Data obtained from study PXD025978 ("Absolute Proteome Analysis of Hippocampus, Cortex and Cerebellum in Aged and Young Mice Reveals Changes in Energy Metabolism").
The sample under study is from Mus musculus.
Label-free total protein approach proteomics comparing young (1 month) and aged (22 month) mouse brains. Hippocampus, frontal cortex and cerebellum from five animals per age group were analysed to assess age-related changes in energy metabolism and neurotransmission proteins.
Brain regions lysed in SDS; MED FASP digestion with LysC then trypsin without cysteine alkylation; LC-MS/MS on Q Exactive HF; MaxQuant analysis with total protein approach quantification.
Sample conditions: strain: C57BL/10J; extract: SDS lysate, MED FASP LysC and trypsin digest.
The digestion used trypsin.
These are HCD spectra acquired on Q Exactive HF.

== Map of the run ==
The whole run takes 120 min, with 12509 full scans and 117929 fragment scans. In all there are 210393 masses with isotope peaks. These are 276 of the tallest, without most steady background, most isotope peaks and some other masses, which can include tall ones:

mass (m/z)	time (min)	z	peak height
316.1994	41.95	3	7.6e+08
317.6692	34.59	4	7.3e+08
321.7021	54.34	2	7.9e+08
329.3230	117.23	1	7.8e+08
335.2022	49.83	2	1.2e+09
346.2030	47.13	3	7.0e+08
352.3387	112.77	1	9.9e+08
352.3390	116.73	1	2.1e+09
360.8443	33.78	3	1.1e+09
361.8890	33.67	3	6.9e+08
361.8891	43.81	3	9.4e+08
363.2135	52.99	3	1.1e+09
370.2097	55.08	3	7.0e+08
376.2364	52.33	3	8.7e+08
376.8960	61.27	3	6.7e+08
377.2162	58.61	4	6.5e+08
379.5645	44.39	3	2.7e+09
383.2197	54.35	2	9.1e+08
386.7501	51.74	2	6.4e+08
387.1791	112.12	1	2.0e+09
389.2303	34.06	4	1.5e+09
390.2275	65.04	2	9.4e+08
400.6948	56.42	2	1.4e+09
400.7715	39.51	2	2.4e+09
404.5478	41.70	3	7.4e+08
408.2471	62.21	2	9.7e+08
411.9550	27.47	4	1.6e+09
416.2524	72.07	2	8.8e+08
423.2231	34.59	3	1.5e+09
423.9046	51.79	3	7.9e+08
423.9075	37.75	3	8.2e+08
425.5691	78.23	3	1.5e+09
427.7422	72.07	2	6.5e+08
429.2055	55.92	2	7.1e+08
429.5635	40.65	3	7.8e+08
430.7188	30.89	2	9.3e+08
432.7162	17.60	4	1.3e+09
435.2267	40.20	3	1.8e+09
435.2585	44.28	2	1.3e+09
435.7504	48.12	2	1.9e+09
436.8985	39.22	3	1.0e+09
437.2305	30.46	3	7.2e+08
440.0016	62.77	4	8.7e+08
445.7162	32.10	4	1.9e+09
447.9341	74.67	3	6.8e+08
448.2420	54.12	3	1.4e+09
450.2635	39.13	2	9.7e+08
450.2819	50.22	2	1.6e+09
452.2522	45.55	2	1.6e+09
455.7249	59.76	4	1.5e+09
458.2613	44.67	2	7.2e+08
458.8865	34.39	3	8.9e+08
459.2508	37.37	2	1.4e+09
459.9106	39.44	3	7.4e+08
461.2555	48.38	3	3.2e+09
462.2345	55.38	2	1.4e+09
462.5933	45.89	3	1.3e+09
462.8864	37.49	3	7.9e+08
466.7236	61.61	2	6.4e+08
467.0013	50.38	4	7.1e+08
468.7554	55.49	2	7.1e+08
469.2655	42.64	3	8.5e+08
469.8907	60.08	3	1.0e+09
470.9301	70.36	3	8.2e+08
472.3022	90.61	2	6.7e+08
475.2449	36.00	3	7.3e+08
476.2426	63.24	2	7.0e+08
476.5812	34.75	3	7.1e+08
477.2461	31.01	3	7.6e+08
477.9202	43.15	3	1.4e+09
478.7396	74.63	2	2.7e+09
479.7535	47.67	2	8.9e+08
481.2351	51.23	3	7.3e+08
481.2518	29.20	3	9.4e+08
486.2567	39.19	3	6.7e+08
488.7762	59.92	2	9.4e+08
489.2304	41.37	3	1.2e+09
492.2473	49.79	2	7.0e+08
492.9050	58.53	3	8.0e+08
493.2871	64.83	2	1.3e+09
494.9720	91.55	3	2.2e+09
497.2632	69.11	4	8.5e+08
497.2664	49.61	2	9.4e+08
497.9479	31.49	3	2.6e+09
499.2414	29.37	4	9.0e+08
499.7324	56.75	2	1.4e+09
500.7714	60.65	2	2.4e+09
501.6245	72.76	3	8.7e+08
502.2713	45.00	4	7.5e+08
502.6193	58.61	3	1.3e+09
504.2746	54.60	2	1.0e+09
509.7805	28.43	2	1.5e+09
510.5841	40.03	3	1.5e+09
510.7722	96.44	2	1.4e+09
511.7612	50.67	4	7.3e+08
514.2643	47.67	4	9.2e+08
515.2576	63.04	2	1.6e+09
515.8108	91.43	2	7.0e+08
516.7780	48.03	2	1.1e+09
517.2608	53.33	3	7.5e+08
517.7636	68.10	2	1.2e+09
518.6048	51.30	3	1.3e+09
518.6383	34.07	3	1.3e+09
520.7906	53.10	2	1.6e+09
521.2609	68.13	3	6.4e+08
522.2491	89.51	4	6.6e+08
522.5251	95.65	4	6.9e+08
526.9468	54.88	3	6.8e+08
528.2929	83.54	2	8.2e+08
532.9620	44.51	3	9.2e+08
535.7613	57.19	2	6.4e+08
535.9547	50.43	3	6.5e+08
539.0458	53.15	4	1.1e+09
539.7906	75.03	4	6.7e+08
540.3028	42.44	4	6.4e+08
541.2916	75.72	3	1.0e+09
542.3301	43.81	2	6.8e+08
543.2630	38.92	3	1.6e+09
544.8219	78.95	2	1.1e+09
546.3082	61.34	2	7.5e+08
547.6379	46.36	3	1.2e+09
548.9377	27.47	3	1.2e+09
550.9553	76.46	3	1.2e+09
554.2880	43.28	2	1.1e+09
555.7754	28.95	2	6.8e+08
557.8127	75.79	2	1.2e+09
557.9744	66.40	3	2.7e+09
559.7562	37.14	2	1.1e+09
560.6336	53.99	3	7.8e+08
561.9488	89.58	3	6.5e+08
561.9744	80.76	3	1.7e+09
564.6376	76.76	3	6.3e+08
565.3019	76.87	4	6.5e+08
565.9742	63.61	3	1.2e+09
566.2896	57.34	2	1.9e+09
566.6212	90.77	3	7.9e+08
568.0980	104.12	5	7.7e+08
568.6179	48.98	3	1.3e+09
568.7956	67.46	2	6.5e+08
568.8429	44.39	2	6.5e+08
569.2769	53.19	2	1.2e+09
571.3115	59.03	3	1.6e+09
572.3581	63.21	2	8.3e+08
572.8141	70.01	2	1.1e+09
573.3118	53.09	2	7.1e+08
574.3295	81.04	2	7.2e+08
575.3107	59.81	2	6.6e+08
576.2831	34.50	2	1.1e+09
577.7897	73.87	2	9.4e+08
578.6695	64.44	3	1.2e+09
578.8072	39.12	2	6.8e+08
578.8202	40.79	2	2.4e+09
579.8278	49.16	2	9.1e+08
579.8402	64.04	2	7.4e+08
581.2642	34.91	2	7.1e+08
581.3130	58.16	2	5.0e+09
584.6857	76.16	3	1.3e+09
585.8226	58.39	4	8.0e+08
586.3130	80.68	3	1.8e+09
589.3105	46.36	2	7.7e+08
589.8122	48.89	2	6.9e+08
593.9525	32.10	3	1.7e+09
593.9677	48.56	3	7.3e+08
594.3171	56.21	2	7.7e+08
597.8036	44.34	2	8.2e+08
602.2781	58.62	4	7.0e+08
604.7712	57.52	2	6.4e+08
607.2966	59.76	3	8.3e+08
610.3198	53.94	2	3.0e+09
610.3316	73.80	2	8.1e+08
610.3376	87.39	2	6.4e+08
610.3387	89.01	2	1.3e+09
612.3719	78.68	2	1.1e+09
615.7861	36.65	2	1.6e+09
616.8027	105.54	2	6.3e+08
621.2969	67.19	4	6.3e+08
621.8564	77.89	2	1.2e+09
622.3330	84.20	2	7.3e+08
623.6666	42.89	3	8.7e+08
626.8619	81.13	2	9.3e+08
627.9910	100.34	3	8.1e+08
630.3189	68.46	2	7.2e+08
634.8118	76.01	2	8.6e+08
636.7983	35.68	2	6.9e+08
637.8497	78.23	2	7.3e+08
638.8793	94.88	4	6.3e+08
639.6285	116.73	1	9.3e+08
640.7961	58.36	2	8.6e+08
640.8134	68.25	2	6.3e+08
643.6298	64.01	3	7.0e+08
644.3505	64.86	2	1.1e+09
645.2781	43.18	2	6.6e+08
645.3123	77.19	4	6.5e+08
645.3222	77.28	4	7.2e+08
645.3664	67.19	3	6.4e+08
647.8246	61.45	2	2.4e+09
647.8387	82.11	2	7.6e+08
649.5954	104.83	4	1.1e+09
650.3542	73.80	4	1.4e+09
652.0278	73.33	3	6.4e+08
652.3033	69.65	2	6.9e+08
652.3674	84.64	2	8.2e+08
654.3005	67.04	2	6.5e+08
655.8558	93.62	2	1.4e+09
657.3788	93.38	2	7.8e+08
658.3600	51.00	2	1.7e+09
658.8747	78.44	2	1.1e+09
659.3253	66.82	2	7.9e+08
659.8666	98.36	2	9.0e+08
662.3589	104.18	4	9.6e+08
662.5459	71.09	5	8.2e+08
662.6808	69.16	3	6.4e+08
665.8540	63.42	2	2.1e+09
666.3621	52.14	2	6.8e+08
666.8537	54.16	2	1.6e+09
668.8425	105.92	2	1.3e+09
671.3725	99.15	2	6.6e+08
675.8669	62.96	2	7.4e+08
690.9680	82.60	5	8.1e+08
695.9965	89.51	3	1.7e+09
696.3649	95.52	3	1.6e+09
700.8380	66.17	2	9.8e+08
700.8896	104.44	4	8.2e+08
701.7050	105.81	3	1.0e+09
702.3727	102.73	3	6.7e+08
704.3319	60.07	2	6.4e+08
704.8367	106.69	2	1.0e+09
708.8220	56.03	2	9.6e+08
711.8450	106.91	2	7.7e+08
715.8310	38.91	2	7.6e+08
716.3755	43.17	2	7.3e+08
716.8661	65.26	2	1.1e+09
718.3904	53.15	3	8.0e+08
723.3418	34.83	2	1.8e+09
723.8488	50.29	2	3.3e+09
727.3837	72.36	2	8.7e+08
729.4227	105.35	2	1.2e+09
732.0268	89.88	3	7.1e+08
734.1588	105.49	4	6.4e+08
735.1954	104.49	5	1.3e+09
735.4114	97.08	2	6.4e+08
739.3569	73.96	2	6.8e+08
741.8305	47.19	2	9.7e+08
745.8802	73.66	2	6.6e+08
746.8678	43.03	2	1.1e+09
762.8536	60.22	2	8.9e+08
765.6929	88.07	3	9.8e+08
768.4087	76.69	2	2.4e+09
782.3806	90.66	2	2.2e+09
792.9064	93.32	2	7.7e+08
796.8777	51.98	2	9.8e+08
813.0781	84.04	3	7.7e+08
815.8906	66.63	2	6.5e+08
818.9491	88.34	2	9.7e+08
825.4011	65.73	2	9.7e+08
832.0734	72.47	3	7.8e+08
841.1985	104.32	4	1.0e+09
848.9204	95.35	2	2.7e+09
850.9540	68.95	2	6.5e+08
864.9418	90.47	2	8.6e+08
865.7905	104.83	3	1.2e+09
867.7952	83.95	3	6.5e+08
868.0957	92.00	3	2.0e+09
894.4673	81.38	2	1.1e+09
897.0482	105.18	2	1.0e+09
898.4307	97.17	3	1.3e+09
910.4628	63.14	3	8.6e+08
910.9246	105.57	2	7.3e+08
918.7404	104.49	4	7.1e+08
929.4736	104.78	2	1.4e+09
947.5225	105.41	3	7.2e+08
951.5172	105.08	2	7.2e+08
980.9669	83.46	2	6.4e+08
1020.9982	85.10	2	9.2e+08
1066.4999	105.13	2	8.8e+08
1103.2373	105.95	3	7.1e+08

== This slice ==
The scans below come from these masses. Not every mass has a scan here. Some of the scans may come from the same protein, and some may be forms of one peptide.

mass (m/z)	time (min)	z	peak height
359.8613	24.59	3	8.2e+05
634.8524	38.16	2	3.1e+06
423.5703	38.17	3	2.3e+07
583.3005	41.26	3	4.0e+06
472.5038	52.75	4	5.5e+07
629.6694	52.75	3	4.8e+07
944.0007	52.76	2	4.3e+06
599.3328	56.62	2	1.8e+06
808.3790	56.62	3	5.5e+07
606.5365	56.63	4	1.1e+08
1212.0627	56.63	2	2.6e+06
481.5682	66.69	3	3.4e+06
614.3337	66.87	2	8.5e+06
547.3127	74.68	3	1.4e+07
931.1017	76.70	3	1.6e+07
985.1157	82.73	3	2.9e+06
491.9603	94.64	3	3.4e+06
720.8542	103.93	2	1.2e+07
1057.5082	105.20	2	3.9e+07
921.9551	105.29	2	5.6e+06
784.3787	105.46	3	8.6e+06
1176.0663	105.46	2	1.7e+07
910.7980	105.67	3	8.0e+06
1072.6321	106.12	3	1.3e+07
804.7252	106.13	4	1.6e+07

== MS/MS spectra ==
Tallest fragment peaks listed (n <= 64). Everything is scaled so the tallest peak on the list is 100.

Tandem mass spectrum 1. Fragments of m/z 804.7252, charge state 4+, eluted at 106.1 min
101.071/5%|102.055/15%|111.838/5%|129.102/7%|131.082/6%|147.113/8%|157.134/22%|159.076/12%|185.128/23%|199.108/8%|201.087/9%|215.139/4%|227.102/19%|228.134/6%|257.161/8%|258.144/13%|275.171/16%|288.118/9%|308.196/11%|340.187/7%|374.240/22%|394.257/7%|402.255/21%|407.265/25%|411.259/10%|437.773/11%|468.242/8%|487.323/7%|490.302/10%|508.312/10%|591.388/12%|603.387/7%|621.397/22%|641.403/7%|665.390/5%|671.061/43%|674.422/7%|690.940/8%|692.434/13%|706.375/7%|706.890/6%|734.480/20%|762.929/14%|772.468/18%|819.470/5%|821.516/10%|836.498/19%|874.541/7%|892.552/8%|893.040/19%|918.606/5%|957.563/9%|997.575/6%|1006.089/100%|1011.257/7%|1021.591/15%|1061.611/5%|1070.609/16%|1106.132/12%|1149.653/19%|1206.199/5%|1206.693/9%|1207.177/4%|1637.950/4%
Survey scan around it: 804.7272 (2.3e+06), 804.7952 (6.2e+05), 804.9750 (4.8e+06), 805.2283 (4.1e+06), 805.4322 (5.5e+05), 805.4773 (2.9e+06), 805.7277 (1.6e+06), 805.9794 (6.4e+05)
Fragment assignments: 1006.089 y17(2+), 671.061 y17(3+), 407.265 internal PPLV, 185.128 b2, 621.397 internal PPLVTL, 374.240 y3, 157.134 a2, 1149.653 y20(2+), 893.040 y15(2+), 227.102 internal EP, 836.498 y14(2+), 772.468 y13(2+), 1070.609 y18(2+), 275.171 y2, 102.055 imm(E), 258.144 y2-17, 692.434 b7, 159.076 internal SA, 1106.132 y19(2+), 591.388 b6, 308.196 internal PPL, 411.259 internal PLVT, 508.312 internal PPLVT, 201.087 internal AE, 288.118 internal SAE, 957.563 y16(2+), 147.113 y1, 690.940 y12(2+), 199.108 internal EP-28, 257.161 y2-18, 468.242 internal PELQ, 1011.257 y27(3+), 487.323 y4, 340.187 internal PEL, 641.403 y11(2+), 129.102 y1-18, 674.422 b7-18, 131.082 internal SA-28, 228.134 internal NI, 997.575 y17-17(2+), 918.606 b9, 1061.611 y18-18(2+), 101.071 imm(Q), 215.139 internal TL
Hits:
1. LAPPLVTLLSAEPELQYVALRNINLIVQK (99%)
Protein: AP-1 complex subunit beta-1 (Ap1b1, O35643)

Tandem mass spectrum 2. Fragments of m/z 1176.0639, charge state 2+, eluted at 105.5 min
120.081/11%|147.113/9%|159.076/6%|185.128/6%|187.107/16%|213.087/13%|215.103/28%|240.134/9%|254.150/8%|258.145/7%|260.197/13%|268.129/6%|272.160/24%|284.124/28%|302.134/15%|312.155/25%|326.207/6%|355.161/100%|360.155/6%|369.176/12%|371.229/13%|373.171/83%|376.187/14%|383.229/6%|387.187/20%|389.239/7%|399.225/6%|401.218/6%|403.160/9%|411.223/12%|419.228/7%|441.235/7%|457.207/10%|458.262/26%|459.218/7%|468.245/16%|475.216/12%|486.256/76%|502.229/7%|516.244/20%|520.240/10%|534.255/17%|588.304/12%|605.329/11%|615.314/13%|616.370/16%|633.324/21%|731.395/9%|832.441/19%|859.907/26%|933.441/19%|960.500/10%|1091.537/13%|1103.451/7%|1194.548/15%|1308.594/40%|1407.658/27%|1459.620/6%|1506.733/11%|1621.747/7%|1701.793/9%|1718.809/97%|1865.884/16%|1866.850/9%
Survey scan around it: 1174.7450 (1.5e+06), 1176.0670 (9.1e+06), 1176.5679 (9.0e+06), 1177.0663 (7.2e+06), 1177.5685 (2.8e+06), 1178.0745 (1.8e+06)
Fragment assignments: 355.161 b4-18, 1718.809 y15, 373.171 b4, 486.256 b5, 1308.594 y11, 284.124 b3-18, 215.103 b2, 1407.658 y12, 458.262 a5, 859.907 y15(2+), 312.155 internal PDV, 272.160 internal SAL, 633.324 b6, 933.441 y16(2+), 832.441 y7, 1865.884 y16, 468.245 b5-18, 616.370 y5, 187.107 a2, 1194.548 y10, 302.134 b3, 615.314 b6-18, 213.087 internal PD, 1091.537 y9, 371.229 y3-18, 260.197 y2, 411.223 internal PDVV, 605.329 a6, 120.081 imm(F), 1506.733 y13, 960.500 y8, 1701.793 y15-17, 731.395 y6, 147.113 y1, 240.134 internal VSA-18, 254.150 internal SAL-18, 389.239 y3, 419.228 internal SALF, 1621.747 y14, 258.145 internal VSA, 185.128 internal AL, 159.076 internal SA, 360.155 internal FPD
Hits:
1. DVSALFPDVVNCMQTDNLELK (99%)
Protein: AP-1 complex subunit beta-1 (Ap1b1, O35643)

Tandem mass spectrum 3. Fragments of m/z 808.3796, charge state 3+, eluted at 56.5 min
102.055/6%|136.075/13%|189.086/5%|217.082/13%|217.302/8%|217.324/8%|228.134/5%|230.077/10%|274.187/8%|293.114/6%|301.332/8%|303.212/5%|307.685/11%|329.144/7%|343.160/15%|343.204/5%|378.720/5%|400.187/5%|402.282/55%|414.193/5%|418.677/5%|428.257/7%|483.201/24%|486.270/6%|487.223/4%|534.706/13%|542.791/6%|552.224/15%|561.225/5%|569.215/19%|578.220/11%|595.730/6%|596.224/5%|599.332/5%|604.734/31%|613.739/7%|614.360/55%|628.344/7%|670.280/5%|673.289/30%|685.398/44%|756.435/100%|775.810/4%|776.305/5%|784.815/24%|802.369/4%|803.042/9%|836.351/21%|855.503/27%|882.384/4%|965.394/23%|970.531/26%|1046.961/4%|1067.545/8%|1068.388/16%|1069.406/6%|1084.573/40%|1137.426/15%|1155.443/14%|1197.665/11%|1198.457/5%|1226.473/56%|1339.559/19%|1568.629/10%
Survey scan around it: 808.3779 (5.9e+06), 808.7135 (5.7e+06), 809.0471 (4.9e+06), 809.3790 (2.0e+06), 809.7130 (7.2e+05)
Fragment assignments: 756.435 y7, 1226.473 b11, 614.360 y5, 402.282 y3, 685.398 y6, 1084.573 y10, 604.734 b11-18(2+), 673.289 b6, 855.503 y8, 970.531 y9, 483.201 b8(2+), 784.815 b14(2+), 965.394 b8, 836.351 b7, 569.215 b10-18(2+), 1339.559 b12, 343.160 internal LND, 1137.426 b10-18, 1155.443 b10, 534.706 b9(2+), 136.075 imm(Y), 578.220 b10(2+), 1197.665 y11, 307.685 y5(2+), 1568.629 b14, 230.077 internal ND, 1067.545 y10-17, 613.739 b11(2+), 329.144 internal NDV, 428.257 y8(2+), 293.114 internal EY, 542.791 y10(2+), 102.055 imm(E), 418.677 b7(2+), 343.204 y6(2+), 599.332 y11(2+), 228.134 internal LN, 670.280 b12(2+), 776.305 b14-17(2+), 400.187 b3, 378.720 y7(2+), 303.212 y2, 802.369 precursor-18(3+), 487.223 b4, 775.810 b14-18(2+)
Hits:
1. RDQSGEYECSALNDVAAPDVRK (99%)
Protein: Opioid binding protein/cell adhesion molecule-like (Opcml, G5E8G3)

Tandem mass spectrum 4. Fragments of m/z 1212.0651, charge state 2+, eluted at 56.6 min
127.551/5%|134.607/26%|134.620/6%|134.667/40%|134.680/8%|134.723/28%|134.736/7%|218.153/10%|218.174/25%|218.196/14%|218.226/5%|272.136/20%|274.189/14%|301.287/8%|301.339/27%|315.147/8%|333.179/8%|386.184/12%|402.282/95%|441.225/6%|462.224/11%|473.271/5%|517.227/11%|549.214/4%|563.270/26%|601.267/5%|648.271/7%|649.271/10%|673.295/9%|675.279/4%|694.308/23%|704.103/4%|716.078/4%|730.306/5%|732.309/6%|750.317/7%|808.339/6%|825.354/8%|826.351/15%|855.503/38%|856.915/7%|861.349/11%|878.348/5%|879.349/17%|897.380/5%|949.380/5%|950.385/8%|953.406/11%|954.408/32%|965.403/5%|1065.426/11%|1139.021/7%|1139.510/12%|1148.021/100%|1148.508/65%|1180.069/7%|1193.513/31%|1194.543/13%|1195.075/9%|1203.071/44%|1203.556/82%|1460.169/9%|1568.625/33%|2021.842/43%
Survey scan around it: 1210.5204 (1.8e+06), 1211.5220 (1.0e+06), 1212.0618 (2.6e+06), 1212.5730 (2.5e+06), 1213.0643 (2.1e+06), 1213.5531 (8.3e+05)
Same neutral mass as scan 3, in a different charge state and at about the same time. The peaks in common include that scan's b6, b8, b14, y3 and y8.
Fragment assignments: 402.282 y3, 1203.556 precursor-17(2+), 1203.071 precursor-18(2+), 2021.842 b19, 855.503 y8, 1568.625 b14, 272.136 b2, 861.349 b16-17(2+), 673.295 b6, 825.354 b15-18(2+), 1139.021 b21(2+), 965.403 b8
Hits:
1. RDQSGEYECSALNDVAAPDVRK (90%)
Protein: Opioid binding protein/cell adhesion molecule-like (Opcml, G5E8G3)

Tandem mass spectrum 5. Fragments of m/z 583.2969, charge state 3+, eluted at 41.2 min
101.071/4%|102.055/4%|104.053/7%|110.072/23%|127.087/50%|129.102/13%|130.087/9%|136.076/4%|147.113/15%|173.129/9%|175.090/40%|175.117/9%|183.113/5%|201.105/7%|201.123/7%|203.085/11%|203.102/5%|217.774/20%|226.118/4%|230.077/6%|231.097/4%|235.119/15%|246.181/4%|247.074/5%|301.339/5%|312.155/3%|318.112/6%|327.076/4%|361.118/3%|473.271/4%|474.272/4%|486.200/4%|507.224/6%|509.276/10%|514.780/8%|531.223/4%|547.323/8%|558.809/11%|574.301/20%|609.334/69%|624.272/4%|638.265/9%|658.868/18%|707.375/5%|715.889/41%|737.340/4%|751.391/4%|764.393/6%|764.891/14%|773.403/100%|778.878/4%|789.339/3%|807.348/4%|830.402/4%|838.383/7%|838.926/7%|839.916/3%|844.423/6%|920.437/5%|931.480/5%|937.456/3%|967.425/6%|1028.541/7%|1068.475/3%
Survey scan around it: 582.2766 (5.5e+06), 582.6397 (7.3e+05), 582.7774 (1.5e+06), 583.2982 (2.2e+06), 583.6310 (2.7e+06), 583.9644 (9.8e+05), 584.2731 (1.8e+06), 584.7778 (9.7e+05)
Fragment assignments: 773.403 y14(2+), 609.334 y11(2+), 715.889 y13(2+), 175.090 a2, 658.868 y12(2+), 764.891 y14-17(2+), 203.085 b2, 558.809 y10(2+), 509.276 y9(2+), 173.129 internal VT-28, 175.117 y1, 547.323 y5, 104.053 imm(M), 838.926 y15(2+), 201.123 internal VT, 764.393 y14-18(2+), 230.077 internal DN, 318.112 b3, 844.423 y8-17, 247.074 internal MD, 183.113 internal VT-18, 707.375 y13-17(2+), 101.071 imm(Q), 778.878 b15-17(2+), 531.223 b5, 102.055 imm(E), 361.118 internal MDN
Hits:
1. AMDNVTVRQGESATLR (99%)
Protein: Opioid binding protein/cell adhesion molecule-like (Opcml, G5E8G3)

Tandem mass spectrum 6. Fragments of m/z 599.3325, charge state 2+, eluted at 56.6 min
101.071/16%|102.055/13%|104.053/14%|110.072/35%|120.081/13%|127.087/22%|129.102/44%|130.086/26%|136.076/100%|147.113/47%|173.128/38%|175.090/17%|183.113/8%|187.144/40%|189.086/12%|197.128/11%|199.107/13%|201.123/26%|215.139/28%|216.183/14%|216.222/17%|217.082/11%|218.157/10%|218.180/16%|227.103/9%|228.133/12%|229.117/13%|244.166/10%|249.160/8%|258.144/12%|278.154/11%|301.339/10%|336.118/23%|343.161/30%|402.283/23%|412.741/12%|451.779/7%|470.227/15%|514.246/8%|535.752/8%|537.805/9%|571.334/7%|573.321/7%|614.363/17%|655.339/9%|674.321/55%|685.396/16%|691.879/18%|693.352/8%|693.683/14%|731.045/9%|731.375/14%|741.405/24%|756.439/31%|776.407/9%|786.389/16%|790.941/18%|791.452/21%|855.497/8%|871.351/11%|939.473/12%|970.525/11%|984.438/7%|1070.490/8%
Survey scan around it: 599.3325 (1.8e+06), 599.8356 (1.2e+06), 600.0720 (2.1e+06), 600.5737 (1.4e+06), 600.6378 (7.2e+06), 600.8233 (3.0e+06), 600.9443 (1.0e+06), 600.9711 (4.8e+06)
Compared with scan 4, the neutral mass is about 1225.47 Da lighter. The two peak together, so the shorter may have broken off the longer in the ion source. Recurring here: scan 4's y3 and y8. Moved by the same mass: that scan's b14 to 343.161 (b3 here).
Fragment assignments: 147.113 y1, 129.102 y1-18, 756.439 y7, 343.161 b3, 130.086 y1-17, 402.283 y3, 614.363 y5, 685.396 y6, 228.133 b2, 970.525 y9, 855.497 y8
Hits:
1. LNDVAAPDVRK (99%)
Protein: Opioid binding protein/cell adhesion molecule-like (Opcml, G5E8G3)

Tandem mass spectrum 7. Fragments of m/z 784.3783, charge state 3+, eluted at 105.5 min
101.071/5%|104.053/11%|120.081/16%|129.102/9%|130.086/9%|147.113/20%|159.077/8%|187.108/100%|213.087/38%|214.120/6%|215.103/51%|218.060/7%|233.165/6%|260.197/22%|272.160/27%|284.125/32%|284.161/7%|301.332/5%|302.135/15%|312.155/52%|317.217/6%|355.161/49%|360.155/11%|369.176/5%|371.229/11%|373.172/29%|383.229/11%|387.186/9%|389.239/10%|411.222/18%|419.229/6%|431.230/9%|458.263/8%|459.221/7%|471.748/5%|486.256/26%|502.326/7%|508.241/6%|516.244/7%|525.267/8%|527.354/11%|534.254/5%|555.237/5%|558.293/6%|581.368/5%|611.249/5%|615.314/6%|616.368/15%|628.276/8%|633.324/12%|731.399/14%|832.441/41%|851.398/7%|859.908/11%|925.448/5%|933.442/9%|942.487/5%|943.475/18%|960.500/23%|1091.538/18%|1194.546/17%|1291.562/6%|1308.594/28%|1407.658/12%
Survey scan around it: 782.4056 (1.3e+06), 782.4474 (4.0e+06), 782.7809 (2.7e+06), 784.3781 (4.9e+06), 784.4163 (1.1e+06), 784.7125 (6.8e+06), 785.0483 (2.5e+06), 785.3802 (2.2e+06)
Same neutral mass as scan 2, at another charge and at about the same time. Shared peaks include scan 2's y7, y8, y9, y10, y11, y12, y15(2+) and y16(2+).
Fragment assignments: 187.108 a2, 312.155 internal PDV, 215.103 b2, 355.161 b4-18, 832.441 y7, 213.087 internal PD, 284.125 b3-18, 373.172 b4, 1308.594 y11, 272.160 internal SAL, 486.256 b5, 960.500 y8, 260.197 y2, 147.113 y1, 411.222 internal PDVV, 943.475 y8-17, 1091.538 y9, 1194.546 y10, 120.081 imm(F), 616.368 y5, 302.135 b3, 731.399 y6, 1407.658 y12, 633.324 b6, 104.053 imm(M), 859.908 y15(2+), 371.229 y3-18, 360.155 internal FPD, 389.239 y3, 129.102 y1-18, 933.442 y16(2+), 130.086 y1-17, 628.276 internal PDVVNC, 525.267 internal PDVVN, 159.077 internal SA, 458.263 a5, 459.221 internal FPDV, 851.398 y15-17(2+), 218.060 internal NC, 502.326 y4, 1291.562 y11-17, 214.120 internal VN, 419.229 internal SALF, 615.314 b6-18, 942.487 y8-18, 471.748 y8-18(2+), 101.071 imm(Q)
Hits:
1. DVSALFPDVVNCMQTDNLELK (99%)
Protein: AP-1 complex subunit beta-1 (Ap1b1, O35643)

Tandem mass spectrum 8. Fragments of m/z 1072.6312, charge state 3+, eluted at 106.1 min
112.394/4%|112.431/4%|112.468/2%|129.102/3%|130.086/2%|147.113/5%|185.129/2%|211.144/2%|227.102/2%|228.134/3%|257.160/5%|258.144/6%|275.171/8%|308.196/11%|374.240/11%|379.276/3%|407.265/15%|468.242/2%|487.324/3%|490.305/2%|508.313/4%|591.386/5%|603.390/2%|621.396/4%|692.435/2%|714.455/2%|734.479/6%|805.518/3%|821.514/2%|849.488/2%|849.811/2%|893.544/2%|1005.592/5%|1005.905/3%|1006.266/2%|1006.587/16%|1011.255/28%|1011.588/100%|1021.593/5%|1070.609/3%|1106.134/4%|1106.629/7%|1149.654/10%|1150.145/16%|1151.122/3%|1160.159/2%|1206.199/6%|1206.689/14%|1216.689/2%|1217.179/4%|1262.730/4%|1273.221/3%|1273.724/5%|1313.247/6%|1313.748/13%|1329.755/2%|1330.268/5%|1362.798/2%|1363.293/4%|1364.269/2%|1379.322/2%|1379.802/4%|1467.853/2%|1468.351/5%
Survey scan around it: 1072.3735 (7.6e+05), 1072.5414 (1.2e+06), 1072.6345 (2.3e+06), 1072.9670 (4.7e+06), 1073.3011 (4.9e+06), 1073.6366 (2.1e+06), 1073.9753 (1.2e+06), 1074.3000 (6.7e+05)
Same neutral mass as scan 1, in a different charge state and at about the same time. Recurring here: that scan's y1, y2, y3, y4, y18(2+), y19(2+), y20(2+) and y27(3+).
Fragment assignments: 1011.255 y27(3+), 407.265 internal PPLV, 1313.748 y23(2+)+i, 374.240 y3, 308.196 internal PPL, 1149.654 y20(2+), 275.171 y2, 1106.629 y19(2+)+i, 258.144 y2-17, 1313.247 y23(2+), 1468.351 y26(2+)+i, 591.386 b6, 147.113 y1, 257.160 y2-18, 621.396 internal PPLVTL, 1363.293 y24(2+)+i, 508.313 internal PPLVT, 1106.134 y19(2+), 1262.730 y22(2+), 805.518 b8, 487.324 y4, 129.102 y1-18, 1070.609 y18(2+), 692.435 b7, 130.086 y1-17, 1467.853 y26(2+), 1362.798 y24(2+), 185.129 b2, 468.242 internal PELQ, 714.455 y6
Hits:
1. LAPPLVTLLSAEPELQYVALRNINLIVQK (99%)
Protein: AP-1 complex subunit beta-1 (Ap1b1, O35643)

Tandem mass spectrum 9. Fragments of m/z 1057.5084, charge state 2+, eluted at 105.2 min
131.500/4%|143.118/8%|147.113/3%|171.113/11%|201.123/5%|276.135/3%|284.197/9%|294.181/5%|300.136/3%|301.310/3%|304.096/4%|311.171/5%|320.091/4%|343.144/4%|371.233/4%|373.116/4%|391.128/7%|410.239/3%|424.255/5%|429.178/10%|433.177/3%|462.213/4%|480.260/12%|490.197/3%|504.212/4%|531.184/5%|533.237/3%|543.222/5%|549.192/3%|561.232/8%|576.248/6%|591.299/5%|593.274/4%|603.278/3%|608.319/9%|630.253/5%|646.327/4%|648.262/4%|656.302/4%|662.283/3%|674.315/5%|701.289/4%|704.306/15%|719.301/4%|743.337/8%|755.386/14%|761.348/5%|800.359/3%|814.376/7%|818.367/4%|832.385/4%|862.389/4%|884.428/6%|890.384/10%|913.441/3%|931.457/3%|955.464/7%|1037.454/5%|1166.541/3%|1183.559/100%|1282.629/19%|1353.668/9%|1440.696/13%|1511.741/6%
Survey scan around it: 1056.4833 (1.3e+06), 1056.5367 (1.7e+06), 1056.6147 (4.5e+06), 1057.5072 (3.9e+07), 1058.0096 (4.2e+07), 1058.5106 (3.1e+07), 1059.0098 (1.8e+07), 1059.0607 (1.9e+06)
Fragment assignments: 1183.559 y9, 1282.629 y10, 704.306 internal PMAEFQ, 755.386 y5, 1440.696 y12, 480.260 y3, 171.113 b2, 429.178 internal PMAE, 608.319 y4, 1353.668 y11, 284.197 b3, 143.118 a2, 743.337 b8-18, 955.464 y7, 814.376 b9-18, 391.128 internal SCEA, 1511.741 y13, 884.428 y6, 576.248 internal PMAEF, 294.181 y2, 761.348 b8, 201.123 internal LS, 674.315 b7, 462.213 internal FQW, 371.233 b4, 304.096 internal CEA, 320.091 internal SCE, 832.385 b9, 656.302 b7-18, 276.135 internal FQ, 147.113 y1, 931.457 b10, 433.177 internal LSCE, 1166.541 y9-17, 300.136 internal PMA, 913.441 b10-18, 603.278 b6
Hits:
1. GILSCEASAVPMAEFQWFK (99%)
Protein: Opioid binding protein/cell adhesion molecule-like (Opcml, G5E8G3)

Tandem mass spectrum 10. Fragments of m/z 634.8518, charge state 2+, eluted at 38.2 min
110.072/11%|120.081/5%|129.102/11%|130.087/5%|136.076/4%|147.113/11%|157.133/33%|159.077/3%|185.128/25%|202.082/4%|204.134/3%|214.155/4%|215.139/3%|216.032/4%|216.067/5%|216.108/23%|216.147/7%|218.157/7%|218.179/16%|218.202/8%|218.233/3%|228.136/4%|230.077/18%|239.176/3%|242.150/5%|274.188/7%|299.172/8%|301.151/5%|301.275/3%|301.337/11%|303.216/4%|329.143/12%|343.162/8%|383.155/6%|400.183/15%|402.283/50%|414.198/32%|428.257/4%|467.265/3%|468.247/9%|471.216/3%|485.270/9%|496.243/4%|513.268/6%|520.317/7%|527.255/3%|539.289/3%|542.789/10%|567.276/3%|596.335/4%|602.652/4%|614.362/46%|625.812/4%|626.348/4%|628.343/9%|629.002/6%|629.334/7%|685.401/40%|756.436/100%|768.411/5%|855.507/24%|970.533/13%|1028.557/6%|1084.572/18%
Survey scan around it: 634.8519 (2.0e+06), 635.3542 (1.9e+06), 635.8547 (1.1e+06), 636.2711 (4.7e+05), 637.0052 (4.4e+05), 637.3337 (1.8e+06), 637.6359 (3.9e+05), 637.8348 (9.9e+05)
Compared with scan 6, the neutral mass is about 71.04 Da heavier. The peaks in common include that scan's y1, y3, y5, y6, y7, y8 and y9. Shifted by that mass: scan 6's b2 to 299.172 (b3 here), b3 to 414.198 (b4 here).
Fragment assignments: 756.436 y7, 402.283 y3, 614.362 y5, 685.401 y6, 157.133 a2, 414.198 b4, 185.128 b2, 855.507 y8, 230.077 internal ND, 1084.572 y10, 400.183 internal NDVA, 970.533 y9, 147.113 y1, 129.102 y1-18, 542.789 y10(2+), 485.270 a5, 299.172 b3, 343.162 internal LND, 513.268 b5, 242.150 internal VAA, 130.087 y1-17, 202.082 internal ND-28, 428.257 y8(2+), 303.216 y2, 496.243 b5-17, 228.136 internal LN, 567.276 b6-17
Hits:
1. ALNDVAAPDVRK (99%)
Protein: Opioid binding protein/cell adhesion molecule-like (Opcml, G5E8G3)

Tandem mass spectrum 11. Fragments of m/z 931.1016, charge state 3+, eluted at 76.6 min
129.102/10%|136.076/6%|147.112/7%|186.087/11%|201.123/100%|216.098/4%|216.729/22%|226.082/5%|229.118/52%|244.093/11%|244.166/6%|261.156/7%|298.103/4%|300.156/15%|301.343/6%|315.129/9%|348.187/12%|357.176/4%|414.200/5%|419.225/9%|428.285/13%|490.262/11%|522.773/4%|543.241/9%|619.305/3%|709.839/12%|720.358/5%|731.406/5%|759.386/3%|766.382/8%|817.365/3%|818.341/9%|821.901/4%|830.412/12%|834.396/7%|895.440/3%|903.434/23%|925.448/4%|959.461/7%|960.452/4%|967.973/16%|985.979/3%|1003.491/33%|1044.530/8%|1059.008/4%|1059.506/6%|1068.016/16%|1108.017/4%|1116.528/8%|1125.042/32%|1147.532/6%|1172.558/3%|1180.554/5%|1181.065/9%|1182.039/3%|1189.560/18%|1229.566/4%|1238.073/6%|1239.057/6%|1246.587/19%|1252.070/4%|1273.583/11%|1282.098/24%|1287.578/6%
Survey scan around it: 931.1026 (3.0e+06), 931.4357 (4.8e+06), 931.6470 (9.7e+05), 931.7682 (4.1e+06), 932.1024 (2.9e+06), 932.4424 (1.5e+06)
Fragment assignments: 201.123 a2, 229.118 b2, 1003.491 y18(2+), 1125.042 y20(2+), 1282.098 y23(2+), 1246.587 y22(2+), 1189.560 y21(2+), 1068.016 y19(2+), 967.973 y17(2+), 300.156 b3, 830.412 y15(2+), 709.839 y13(2+), 348.187 y3, 1273.583 y23-17(2+), 244.093 internal NE, 490.262 y5, 186.087 internal AN, 129.102 y1-18, 315.129 internal ANE, 419.225 y4, 1181.065 y21-18(2+)+i, 543.241 b5, 1116.528 y20-17(2+), 1044.530 y10, 766.382 y14(2+), 834.396 y8, 261.156 y2, 147.112 y1, 959.461 y17-17(2+), 1059.506 y19-17(2+), 1238.073 y22-17(2+), 1147.532 y11, 720.358 y7, 226.082 internal NE-18, 1180.554 y21-18(2+), 414.200 b4, 216.098 internal NT, 821.901 y15-17(2+), 1059.008 y19-18(2+), 522.773 y10(2+), 895.440 y16-17(2+), 619.305 y6, 817.365 y8-17
Hits:
1. DIANENEAQFQIRDCPLNTEAASNK (99%)
Protein: AP-1 complex subunit beta-1 (Ap1b1, O35643)

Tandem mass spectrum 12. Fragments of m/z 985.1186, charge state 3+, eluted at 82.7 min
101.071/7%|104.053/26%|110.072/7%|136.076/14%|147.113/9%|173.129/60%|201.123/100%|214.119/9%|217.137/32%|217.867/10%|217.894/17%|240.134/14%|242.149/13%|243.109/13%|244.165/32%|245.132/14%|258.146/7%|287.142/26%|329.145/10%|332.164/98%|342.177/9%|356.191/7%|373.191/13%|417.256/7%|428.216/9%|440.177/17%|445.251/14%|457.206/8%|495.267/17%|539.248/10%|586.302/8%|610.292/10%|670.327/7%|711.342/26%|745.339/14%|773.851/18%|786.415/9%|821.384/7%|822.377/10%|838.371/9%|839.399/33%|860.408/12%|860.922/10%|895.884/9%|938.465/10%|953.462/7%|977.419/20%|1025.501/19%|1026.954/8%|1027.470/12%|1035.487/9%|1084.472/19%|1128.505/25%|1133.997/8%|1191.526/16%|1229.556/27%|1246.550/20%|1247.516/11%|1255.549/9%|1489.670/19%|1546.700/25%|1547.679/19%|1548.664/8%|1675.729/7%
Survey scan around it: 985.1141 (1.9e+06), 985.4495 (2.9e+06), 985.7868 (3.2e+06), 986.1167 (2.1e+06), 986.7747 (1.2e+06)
Fragment assignments: 201.123 b2, 332.164 b3, 173.129 a2, 839.399 y7, 244.165 y2, 217.137 internal IM-28, 1229.556 y11, 104.053 imm(M), 711.342 y6, 1546.700 y14, 1128.505 y10, 1246.550 y22-17(2+), 977.419 y17(2+), 1084.472 y19(2+), 1025.501 y9, 1489.670 y13, 773.851 y14(2+), 495.267 y4, 136.076 imm(Y), 445.251 b4, 745.339 y13(2+), 245.132 internal IM, 242.149 internal IQ, 373.191 internal MIQ, 243.109 internal QN, 938.465 y8, 610.292 y5, 329.145 internal NVD, 822.377 y7-17, 838.371 y15(2+), 214.119 internal NV, 428.216 internal NVDV, 786.415 b7, 342.177 internal QNV, 147.113 y1, 895.884 y16(2+), 1133.997 y20(2+), 1026.954 y18(2+), 457.206 internal QNVD, 101.071 imm(Q), 1675.729 y15, 821.384 y7-18, 110.072 imm(H), 356.191 internal IQN, 670.327 b6-17
Hits:
1. SIMIQNVDVYDEGPYTCSVQTDNHPK (99%)
Protein: Opioid binding protein/cell adhesion molecule-like (Opcml, G5E8G3)

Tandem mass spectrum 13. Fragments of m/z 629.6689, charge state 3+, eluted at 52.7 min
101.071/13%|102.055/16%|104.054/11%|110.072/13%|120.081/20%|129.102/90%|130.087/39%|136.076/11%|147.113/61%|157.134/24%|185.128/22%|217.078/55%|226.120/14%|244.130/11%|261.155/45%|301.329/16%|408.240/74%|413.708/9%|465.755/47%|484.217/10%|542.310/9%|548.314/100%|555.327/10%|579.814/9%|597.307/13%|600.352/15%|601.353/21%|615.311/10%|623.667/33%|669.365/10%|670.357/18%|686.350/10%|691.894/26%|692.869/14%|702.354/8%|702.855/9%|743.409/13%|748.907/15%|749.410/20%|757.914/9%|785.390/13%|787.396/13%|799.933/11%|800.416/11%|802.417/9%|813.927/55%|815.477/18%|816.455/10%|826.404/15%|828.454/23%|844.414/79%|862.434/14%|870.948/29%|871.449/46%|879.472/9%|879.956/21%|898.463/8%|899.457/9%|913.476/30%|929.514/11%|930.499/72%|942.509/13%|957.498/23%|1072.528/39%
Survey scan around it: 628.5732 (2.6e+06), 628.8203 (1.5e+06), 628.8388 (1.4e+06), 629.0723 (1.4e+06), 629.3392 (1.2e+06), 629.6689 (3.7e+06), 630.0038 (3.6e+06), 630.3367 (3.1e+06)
Fragment assignments: 548.314 y15(3+), 129.102 y1-18, 844.414 b8, 408.240 y7(2+), 930.499 y8, 147.113 y1, 813.927 b15(2+), 217.078 a2, 465.755 y8(2+), 871.449 b16(2+)+i, 261.155 y2, 130.087 y1-17, 1072.528 b10, 623.667 precursor-18(3+), 913.476 y8-17, 870.948 b16(2+), 157.134 internal LA-28, 957.498 b9, 185.128 internal LA, 749.410 b14(2+), 815.477 y7, 102.055 a1, 826.404 b8-18, 692.869 b13(2+), 862.434 b16-17(2+), 597.307 b5-18, 787.396 b7, 244.130 y2-17, 484.217 b4-18, 615.311 b5, 686.350 b6, 413.708 b8-18(2+), 879.472 y16(2+)
Hits:
1. EDTRLATGLDGVRIENK (99%)
Protein: Opioid binding protein/cell adhesion molecule-like (Opcml, G5E8G3)

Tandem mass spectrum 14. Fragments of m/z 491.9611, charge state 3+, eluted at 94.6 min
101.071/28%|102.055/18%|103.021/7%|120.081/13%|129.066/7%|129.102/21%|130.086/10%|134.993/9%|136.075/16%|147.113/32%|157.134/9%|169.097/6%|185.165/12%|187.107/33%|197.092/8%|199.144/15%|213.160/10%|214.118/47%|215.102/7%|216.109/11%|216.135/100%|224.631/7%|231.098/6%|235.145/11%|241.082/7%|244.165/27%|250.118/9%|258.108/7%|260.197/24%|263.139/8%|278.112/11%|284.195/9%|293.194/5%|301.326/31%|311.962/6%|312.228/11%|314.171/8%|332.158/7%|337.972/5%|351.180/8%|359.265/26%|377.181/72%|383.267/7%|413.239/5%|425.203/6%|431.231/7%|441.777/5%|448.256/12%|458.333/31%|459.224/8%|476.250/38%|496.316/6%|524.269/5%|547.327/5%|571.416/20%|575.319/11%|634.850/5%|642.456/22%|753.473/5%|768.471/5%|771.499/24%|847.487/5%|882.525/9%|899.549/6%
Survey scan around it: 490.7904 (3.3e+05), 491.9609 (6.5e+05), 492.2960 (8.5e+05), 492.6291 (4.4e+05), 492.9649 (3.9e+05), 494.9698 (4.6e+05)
Fragment assignments: 377.181 b3, 214.118 b2, 476.250 b4, 147.113 y1, 458.333 y4, 101.071 imm(Q), 359.265 y3, 771.499 y7, 260.197 y2, 642.456 y6, 129.102 y1-18, 571.416 y5, 102.055 imm(E), 136.075 imm(Y), 199.144 internal VV, 448.256 a4, 185.165 internal IV-28, 278.112 internal NY, 575.319 b5, 235.145 internal YV-28, 312.228 internal IVV, 213.160 internal IV, 130.086 y1-17, 284.195 internal AIV, 882.525 y8-17, 250.118 internal NY-28, 197.092 b2-17, 314.171 internal EAI, 263.139 internal YV, 459.224 b4-17, 383.267 internal AIVV, 258.108 internal QE, 899.549 y8, 413.239 internal EAIV, 547.327 a5
Hits:
1. VNYVVQEAIVVIK (99%)
Protein: AP-1 complex subunit beta-1 (Ap1b1, O35643)

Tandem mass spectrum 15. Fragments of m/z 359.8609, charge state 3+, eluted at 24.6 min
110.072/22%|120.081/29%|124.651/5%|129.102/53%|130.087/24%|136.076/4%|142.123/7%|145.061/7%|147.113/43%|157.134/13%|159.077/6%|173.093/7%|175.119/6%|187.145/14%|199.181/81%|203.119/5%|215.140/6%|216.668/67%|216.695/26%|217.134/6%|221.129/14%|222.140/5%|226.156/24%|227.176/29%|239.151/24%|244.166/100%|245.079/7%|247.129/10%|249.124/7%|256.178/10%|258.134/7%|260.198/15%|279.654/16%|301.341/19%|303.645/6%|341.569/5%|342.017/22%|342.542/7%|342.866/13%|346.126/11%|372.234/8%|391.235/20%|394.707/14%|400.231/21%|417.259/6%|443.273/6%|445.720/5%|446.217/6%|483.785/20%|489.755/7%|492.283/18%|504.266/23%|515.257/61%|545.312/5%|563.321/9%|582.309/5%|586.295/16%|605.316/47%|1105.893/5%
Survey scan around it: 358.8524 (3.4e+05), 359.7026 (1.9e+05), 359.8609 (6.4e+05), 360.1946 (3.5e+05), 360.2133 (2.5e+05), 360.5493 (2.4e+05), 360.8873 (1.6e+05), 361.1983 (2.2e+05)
Fragment assignments: 244.166 y2, 515.257 b5, 129.102 y1-18, 147.113 y1, 120.081 imm(F), 226.156 y2-18, 239.151 b2-17, 130.087 y1-17, 400.231 b4, 391.235 y3, 492.283 y4, 586.295 b6, 256.178 b2, 563.321 y5, 372.234 a4, 489.755 y9(2+), 258.134 b5(2+), 545.312 y5-18
Hits:
1. VRSGDATFPK (99%)
Protein: Opioid binding protein/cell adhesion molecule-like (Opcml, G5E8G3)

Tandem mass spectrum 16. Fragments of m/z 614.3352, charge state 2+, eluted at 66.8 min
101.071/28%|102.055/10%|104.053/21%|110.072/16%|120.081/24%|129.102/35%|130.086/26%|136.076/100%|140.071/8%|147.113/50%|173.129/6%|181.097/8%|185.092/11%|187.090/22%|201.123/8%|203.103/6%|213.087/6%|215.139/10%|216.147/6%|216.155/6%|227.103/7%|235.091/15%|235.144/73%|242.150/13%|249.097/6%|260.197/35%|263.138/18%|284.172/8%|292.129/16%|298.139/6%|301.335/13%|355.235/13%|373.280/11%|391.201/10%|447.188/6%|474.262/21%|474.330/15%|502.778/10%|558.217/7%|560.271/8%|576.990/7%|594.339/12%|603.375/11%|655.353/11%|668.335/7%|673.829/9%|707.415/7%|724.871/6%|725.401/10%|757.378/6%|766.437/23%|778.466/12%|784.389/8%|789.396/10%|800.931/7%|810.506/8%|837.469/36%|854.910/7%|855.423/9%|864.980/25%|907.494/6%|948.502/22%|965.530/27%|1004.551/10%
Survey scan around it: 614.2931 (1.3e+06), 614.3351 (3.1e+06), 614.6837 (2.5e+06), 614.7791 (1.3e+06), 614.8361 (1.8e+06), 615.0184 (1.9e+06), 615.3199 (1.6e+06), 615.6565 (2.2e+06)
Fragment assignments: 136.076 imm(Y), 235.144 a2, 147.113 y1, 837.469 y7, 260.197 y2, 129.102 y1-18, 101.071 imm(Q), 965.530 y8, 130.086 y1-17, 766.437 y6, 948.502 y8-17, 474.262 y8-18(2+), 263.138 b2, 292.129 internal YQ, 474.330 y4, 603.375 y5, 373.280 y3, 391.201 b3, 102.055 imm(E), 215.139 internal TI
Hits:
1. VYQAYETILK (99%)
Protein: AP-1 complex subunit beta-1 (Ap1b1, O35643)

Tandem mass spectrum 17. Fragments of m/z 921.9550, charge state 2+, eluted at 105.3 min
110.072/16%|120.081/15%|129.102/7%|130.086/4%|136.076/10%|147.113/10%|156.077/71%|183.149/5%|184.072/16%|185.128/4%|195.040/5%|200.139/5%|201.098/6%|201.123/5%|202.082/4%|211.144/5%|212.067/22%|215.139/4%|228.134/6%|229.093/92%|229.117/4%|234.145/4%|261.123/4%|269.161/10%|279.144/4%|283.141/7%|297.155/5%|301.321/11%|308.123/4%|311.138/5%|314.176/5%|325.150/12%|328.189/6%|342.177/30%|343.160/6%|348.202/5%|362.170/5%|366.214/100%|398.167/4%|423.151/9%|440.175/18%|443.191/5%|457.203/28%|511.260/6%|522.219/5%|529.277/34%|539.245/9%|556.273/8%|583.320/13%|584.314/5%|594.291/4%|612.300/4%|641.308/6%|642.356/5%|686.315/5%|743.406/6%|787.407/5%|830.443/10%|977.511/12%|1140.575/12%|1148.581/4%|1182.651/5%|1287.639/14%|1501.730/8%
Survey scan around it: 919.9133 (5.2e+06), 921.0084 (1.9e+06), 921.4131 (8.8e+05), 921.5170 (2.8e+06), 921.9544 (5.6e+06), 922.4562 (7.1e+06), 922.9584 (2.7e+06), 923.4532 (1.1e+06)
Fragment assignments: 366.214 y3, 229.093 b2, 156.077 y1, 529.277 y4, 342.177 b3, 457.203 b4, 212.067 b2-17, 440.175 b4-17, 110.072 imm(H), 120.081 imm(F), 1287.639 y10, 1140.575 y9, 977.511 y8, 325.150 b3-17, 830.443 y7, 269.161 y2, 136.076 imm(Y), 539.245 b5-17, 1501.730 y12, 556.273 b5, 743.406 y6, 201.098 a2, 328.189 internal IDV, 343.160 internal NID, 228.134 internal NI, 201.123 internal ID-28, 642.356 y5, 311.138 internal FY, 348.202 y3-18, 686.315 b6-17, 211.144 internal PL, 200.139 internal NI-28, 362.170 internal DVF, 183.149 internal PL-28, 229.117 internal ID, 215.139 internal TL, 261.123 internal YP
Hits:
1. NNIDVFYFSTLYPLH (99%)
Protein: AP-1 complex subunit beta-1 (Ap1b1, O35643)

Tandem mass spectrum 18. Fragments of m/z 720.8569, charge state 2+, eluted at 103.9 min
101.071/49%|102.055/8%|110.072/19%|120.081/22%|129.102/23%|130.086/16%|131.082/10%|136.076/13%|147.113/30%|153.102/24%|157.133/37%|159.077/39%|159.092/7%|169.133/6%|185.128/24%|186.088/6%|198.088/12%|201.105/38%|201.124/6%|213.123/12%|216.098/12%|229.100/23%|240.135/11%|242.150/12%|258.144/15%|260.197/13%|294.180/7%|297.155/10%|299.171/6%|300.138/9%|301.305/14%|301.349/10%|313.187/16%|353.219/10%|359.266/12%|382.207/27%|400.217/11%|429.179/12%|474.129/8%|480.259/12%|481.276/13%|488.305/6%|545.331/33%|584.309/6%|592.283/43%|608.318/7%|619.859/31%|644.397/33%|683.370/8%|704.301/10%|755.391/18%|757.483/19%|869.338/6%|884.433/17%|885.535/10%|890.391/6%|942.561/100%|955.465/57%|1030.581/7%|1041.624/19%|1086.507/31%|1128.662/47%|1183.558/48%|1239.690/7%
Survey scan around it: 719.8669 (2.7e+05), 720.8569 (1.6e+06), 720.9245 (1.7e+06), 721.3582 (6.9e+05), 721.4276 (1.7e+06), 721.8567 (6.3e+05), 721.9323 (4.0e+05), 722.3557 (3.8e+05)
Relative to scan 9, this peptide measures about 673.30 Da lighter. Shared peaks include scan 9's y1, y2, y3, y4, y5, y6, y7 and y9. Shifted by that mass: scan 9's b9 to 159.077 (b2 here).
Fragment assignments: 955.465 y7, 101.071 imm(Q), 1183.558 y9, 592.283 y9(2+), 159.077 b2, 1086.507 y8, 147.113 y1, 129.102 y1-18, 120.081 imm(F), 755.391 y5, 884.433 y6, 130.086 y1-17, 258.144 b3, 480.259 y3, 429.179 internal PMAE, 240.135 b3-18, 131.082 a2, 704.301 internal PMAEFQ, 300.138 internal PMA, 102.055 imm(E), 294.180 y2, 159.092 imm(W), 608.318 y4
Hits:
1. SAVPMAEFQWFK (90%)
Protein: Opioid binding protein/cell adhesion molecule-like (Opcml, G5E8G3)

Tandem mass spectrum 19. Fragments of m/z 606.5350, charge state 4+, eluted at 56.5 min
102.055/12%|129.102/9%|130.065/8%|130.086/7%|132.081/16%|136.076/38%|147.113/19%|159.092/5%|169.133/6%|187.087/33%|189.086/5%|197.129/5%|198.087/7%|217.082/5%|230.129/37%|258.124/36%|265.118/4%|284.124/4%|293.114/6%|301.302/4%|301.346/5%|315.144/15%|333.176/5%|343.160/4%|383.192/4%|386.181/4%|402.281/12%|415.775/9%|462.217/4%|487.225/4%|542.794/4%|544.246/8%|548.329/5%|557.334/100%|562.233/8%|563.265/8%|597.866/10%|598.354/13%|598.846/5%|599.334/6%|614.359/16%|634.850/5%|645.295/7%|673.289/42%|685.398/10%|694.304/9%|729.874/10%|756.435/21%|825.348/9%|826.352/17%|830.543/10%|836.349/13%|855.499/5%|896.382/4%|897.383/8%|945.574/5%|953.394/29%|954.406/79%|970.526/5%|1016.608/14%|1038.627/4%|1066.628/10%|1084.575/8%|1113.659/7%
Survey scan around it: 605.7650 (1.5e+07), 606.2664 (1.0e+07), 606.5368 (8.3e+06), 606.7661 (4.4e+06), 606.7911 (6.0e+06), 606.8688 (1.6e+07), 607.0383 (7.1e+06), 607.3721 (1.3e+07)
The same neutral mass as scan 4, in a different charge state and at about the same time. The peaks in common include that scan's b6, y3 and y8.
Fragment assignments: 673.289 b6, 136.076 imm(Y), 756.435 y7, 147.113 y1, 614.359 y5, 836.349 b7, 102.055 imm(E), 402.281 y3, 729.874 y14(2+), 685.398 y6, 129.102 y1-18, 825.348 b15-18(2+), 544.246 b5, 1084.575 y10, 645.295 a6, 130.086 y1-17, 599.334 y11(2+), 855.499 y8, 970.526 y9, 634.850 y12(2+), 896.382 b17-18(2+), 542.794 y10(2+), 487.225 b4, 284.124 internal APD, 343.160 internal LND
Hits:
1. RDQSGEYECSALNDVAAPDVRK (99%)
Protein: Opioid binding protein/cell adhesion molecule-like (Opcml, G5E8G3)
Apparently also in the isolation window: VPADIRLTSIK (2+), giving 197.129 b2, 383.192 b4, 830.543 y7, 945.574 y8, 1016.608 y9, 1066.628 b10, 1113.659 y10

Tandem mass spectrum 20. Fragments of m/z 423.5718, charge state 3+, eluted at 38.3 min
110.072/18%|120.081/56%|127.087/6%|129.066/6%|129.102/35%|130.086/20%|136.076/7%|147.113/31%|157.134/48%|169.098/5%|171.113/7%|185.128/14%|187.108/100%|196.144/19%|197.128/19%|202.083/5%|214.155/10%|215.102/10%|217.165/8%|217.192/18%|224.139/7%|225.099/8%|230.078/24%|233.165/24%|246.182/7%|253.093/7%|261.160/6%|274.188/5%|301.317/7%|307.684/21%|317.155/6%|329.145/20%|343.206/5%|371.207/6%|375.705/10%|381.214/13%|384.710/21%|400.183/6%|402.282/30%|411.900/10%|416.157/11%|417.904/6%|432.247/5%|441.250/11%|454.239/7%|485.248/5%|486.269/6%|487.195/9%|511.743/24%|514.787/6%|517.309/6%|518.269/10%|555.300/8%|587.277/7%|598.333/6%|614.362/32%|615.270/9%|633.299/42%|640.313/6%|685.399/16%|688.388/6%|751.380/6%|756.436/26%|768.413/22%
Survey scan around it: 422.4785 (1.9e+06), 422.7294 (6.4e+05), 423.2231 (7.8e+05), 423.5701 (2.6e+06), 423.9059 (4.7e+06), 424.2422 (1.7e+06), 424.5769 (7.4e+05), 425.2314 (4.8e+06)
The same neutral mass as scan 10, at another charge and at about the same time. Shared peaks include that scan's b2, y1, y3, y5, y6 and y7.
Fragment assignments: 157.134 a2, 129.102 y1-18, 614.362 y5, 147.113 y1, 402.282 y3, 756.436 y7, 307.684 y5(2+), 130.086 y1-17, 329.145 internal NDV, 685.399 y6, 185.128 b2, 517.309 y4, 400.183 internal NDVA, 343.206 y6(2+)
Hits:
1. ALNDVAAPDVRK (99%)
Protein: Opioid binding protein/cell adhesion molecule-like (Opcml, G5E8G3)

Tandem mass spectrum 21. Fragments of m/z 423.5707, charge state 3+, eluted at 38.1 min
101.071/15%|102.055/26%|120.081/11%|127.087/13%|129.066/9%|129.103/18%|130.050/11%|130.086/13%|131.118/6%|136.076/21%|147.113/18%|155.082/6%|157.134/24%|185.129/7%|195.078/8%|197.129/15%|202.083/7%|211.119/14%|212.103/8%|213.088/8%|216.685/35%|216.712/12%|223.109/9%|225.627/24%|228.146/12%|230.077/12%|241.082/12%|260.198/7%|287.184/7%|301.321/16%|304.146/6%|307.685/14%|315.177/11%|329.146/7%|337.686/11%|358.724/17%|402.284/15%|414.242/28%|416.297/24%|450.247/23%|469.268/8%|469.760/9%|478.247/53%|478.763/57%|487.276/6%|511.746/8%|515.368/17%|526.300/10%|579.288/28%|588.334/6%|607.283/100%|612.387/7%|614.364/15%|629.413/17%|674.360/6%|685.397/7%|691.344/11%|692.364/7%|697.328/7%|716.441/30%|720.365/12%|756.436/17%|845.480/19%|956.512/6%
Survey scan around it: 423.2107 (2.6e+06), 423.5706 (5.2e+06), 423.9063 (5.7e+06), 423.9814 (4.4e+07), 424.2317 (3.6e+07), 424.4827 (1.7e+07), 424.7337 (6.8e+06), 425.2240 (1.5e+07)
The same neutral mass as scan 10, at another charge and at about the same time. Recurring here: scan 10's b2, y1, y3, y5, y6 and y7.
Fragment assignments: 157.134 a2, 129.103 y1-18, 147.113 y1, 756.436 y7, 614.364 y5, 402.284 y3, 307.685 y5(2+), 130.086 y1-17, 685.397 y6, 185.129 b2
Hits:
1. ALNDVAAPDVRK (90%)
Protein: Opioid binding protein/cell adhesion molecule-like (Opcml, G5E8G3)

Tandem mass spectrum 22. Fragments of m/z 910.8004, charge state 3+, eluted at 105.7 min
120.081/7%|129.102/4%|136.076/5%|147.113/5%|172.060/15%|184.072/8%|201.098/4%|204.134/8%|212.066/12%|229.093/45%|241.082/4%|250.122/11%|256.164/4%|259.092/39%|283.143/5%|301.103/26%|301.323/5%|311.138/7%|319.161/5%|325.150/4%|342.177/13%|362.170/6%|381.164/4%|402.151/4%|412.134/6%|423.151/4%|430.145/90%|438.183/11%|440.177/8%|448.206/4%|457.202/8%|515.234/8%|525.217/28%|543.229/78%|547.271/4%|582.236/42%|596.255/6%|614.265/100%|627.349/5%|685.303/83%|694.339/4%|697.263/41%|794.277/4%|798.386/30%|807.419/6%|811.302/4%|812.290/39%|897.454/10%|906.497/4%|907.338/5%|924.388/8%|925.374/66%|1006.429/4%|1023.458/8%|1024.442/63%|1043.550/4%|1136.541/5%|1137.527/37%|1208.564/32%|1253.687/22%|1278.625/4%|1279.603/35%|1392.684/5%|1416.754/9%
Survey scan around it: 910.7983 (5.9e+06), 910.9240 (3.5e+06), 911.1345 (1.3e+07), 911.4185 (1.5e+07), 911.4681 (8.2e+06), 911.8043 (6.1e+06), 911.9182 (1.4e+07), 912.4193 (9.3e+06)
Compared with scan 17, this peptide measures about 887.48 Da heavier. Shared peaks include that scan's b2, b3 and b4. Shifted by that mass: that scan's y1 to 1043.550 (y9 here), y3 to 1253.687 (y11 here), y4 to 1416.754 (y12 here).
Fragment assignments: 229.093 b2, 1253.687 y11, 342.177 b3, 212.066 b2-17, 1416.754 y12, 440.177 b4-17, 204.134 y2, 457.202 b4, 120.081 imm(F), 807.419 y7, 147.113 y1, 136.076 imm(Y), 627.349 y11(2+), 319.161 y3, 694.339 y6, 448.206 y4, 906.497 y8, 1043.550 y9, 325.150 b3-17, 201.098 a2, 129.102 y1-18, 547.271 y5
Hits:
1. NNIDVFYFSTLYPLHVLFVEDGK (99%)
Protein: AP-1 complex subunit beta-1 (Ap1b1, O35643)

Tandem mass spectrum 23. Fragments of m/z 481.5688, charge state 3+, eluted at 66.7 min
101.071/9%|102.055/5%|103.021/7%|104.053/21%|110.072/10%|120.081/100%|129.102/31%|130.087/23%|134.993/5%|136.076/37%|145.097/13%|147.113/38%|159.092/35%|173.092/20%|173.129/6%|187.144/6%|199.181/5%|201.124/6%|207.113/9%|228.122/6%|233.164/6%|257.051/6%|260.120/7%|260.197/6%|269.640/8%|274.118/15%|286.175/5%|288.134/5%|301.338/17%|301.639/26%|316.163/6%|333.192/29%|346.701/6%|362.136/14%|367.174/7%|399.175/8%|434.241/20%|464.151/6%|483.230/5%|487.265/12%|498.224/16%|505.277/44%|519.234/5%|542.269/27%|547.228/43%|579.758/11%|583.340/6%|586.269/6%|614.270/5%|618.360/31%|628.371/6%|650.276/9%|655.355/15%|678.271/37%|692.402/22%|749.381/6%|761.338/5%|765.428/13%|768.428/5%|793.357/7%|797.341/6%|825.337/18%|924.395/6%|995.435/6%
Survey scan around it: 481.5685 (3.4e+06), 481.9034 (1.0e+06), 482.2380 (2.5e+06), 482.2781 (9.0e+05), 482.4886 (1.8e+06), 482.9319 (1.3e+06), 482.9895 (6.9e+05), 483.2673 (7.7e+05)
Fragment assignments: 120.081 imm(F), 505.277 y4, 547.228 b4, 147.113 y1, 678.271 b5, 159.092 imm(W), 618.360 y5, 129.102 y1-18, 333.192 y2, 130.087 y1-17, 104.053 imm(M), 434.241 y3, 173.092 internal AT, 825.337 b6, 274.118 b4(2+), 765.428 y6, 145.097 internal AT-28, 487.265 y4-18, 650.276 a5, 101.071 imm(Q), 797.341 a6, 316.163 y2-17, 519.234 a4, 288.134 internal TW, 614.270 b5-64, 286.175 internal LAT, 483.230 b4-64, 761.338 b6-64
Hits:
1. M(ox)DRQMFLATWK (98%)
Protein: AP-1 complex subunit beta-1 (Ap1b1, O35643)

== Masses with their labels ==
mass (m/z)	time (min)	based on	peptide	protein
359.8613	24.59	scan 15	VRSGDATFPK	Opcml
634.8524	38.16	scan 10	ALNDVAAPDVRK	Opcml
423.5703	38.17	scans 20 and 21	ALNDVAAPDVRK	Opcml
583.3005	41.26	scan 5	AMDNVTVRQGESATLR	Opcml
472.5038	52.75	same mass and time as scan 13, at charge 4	EDTRLATGLDGVRIENK	Opcml
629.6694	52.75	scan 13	EDTRLATGLDGVRIENK	Opcml
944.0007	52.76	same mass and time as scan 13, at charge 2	EDTRLATGLDGVRIENK	Opcml
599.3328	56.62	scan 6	LNDVAAPDVRK	Opcml
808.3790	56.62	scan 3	RDQSGEYECSALNDVAAPDVRK	Opcml
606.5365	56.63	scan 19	RDQSGEYECSALNDVAAPDVRK	Opcml
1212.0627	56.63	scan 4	RDQSGEYECSALNDVAAPDVRK	Opcml
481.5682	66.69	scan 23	M(ox)DRQMFLATWK	Ap1b1
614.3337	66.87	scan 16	VYQAYETILK	Ap1b1
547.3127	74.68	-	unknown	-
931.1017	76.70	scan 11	DIANENEAQFQIRDCPLNTEAASNK	Ap1b1
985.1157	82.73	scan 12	SIMIQNVDVYDEGPYTCSVQTDNHPK	Opcml
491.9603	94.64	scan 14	VNYVVQEAIVVIK	Ap1b1
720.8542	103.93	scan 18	SAVPMAEFQWFK	Opcml
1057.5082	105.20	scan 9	GILSCEASAVPMAEFQWFK	Opcml
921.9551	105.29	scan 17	NNIDVFYFSTLYPLH	Ap1b1
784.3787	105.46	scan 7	DVSALFPDVVNCMQTDNLELK	Ap1b1
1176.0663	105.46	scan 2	DVSALFPDVVNCMQTDNLELK	Ap1b1
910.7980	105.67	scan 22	NNIDVFYFSTLYPLHVLFVEDGK	Ap1b1
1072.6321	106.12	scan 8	LAPPLVTLLSAEPELQYVALRNINLIVQK	Ap1b1
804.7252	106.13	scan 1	LAPPLVTLLSAEPELQYVALRNINLIVQK	Ap1b1

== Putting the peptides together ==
- Scans 1, 2, 7, 8, 11, 14, 16, 17, 22 and 23: 8 peptides of AP-1 complex subunit beta-1 (Ap1b1, O35643). These scans cover residues 46-66, 284-312, 403-415, 815-873 and 933-942 of its 943 residues.
- Scans 3, 4, 5, 6, 9, 10, 12, 13, 15, 18, 19, 20 and 21: 9 peptides of Opioid binding protein/cell adhesion molecule-like (Opcml, G5E8G3). These scans cover residues 31-56, 99-124, 194-215 and 240-275 of its 345 residues.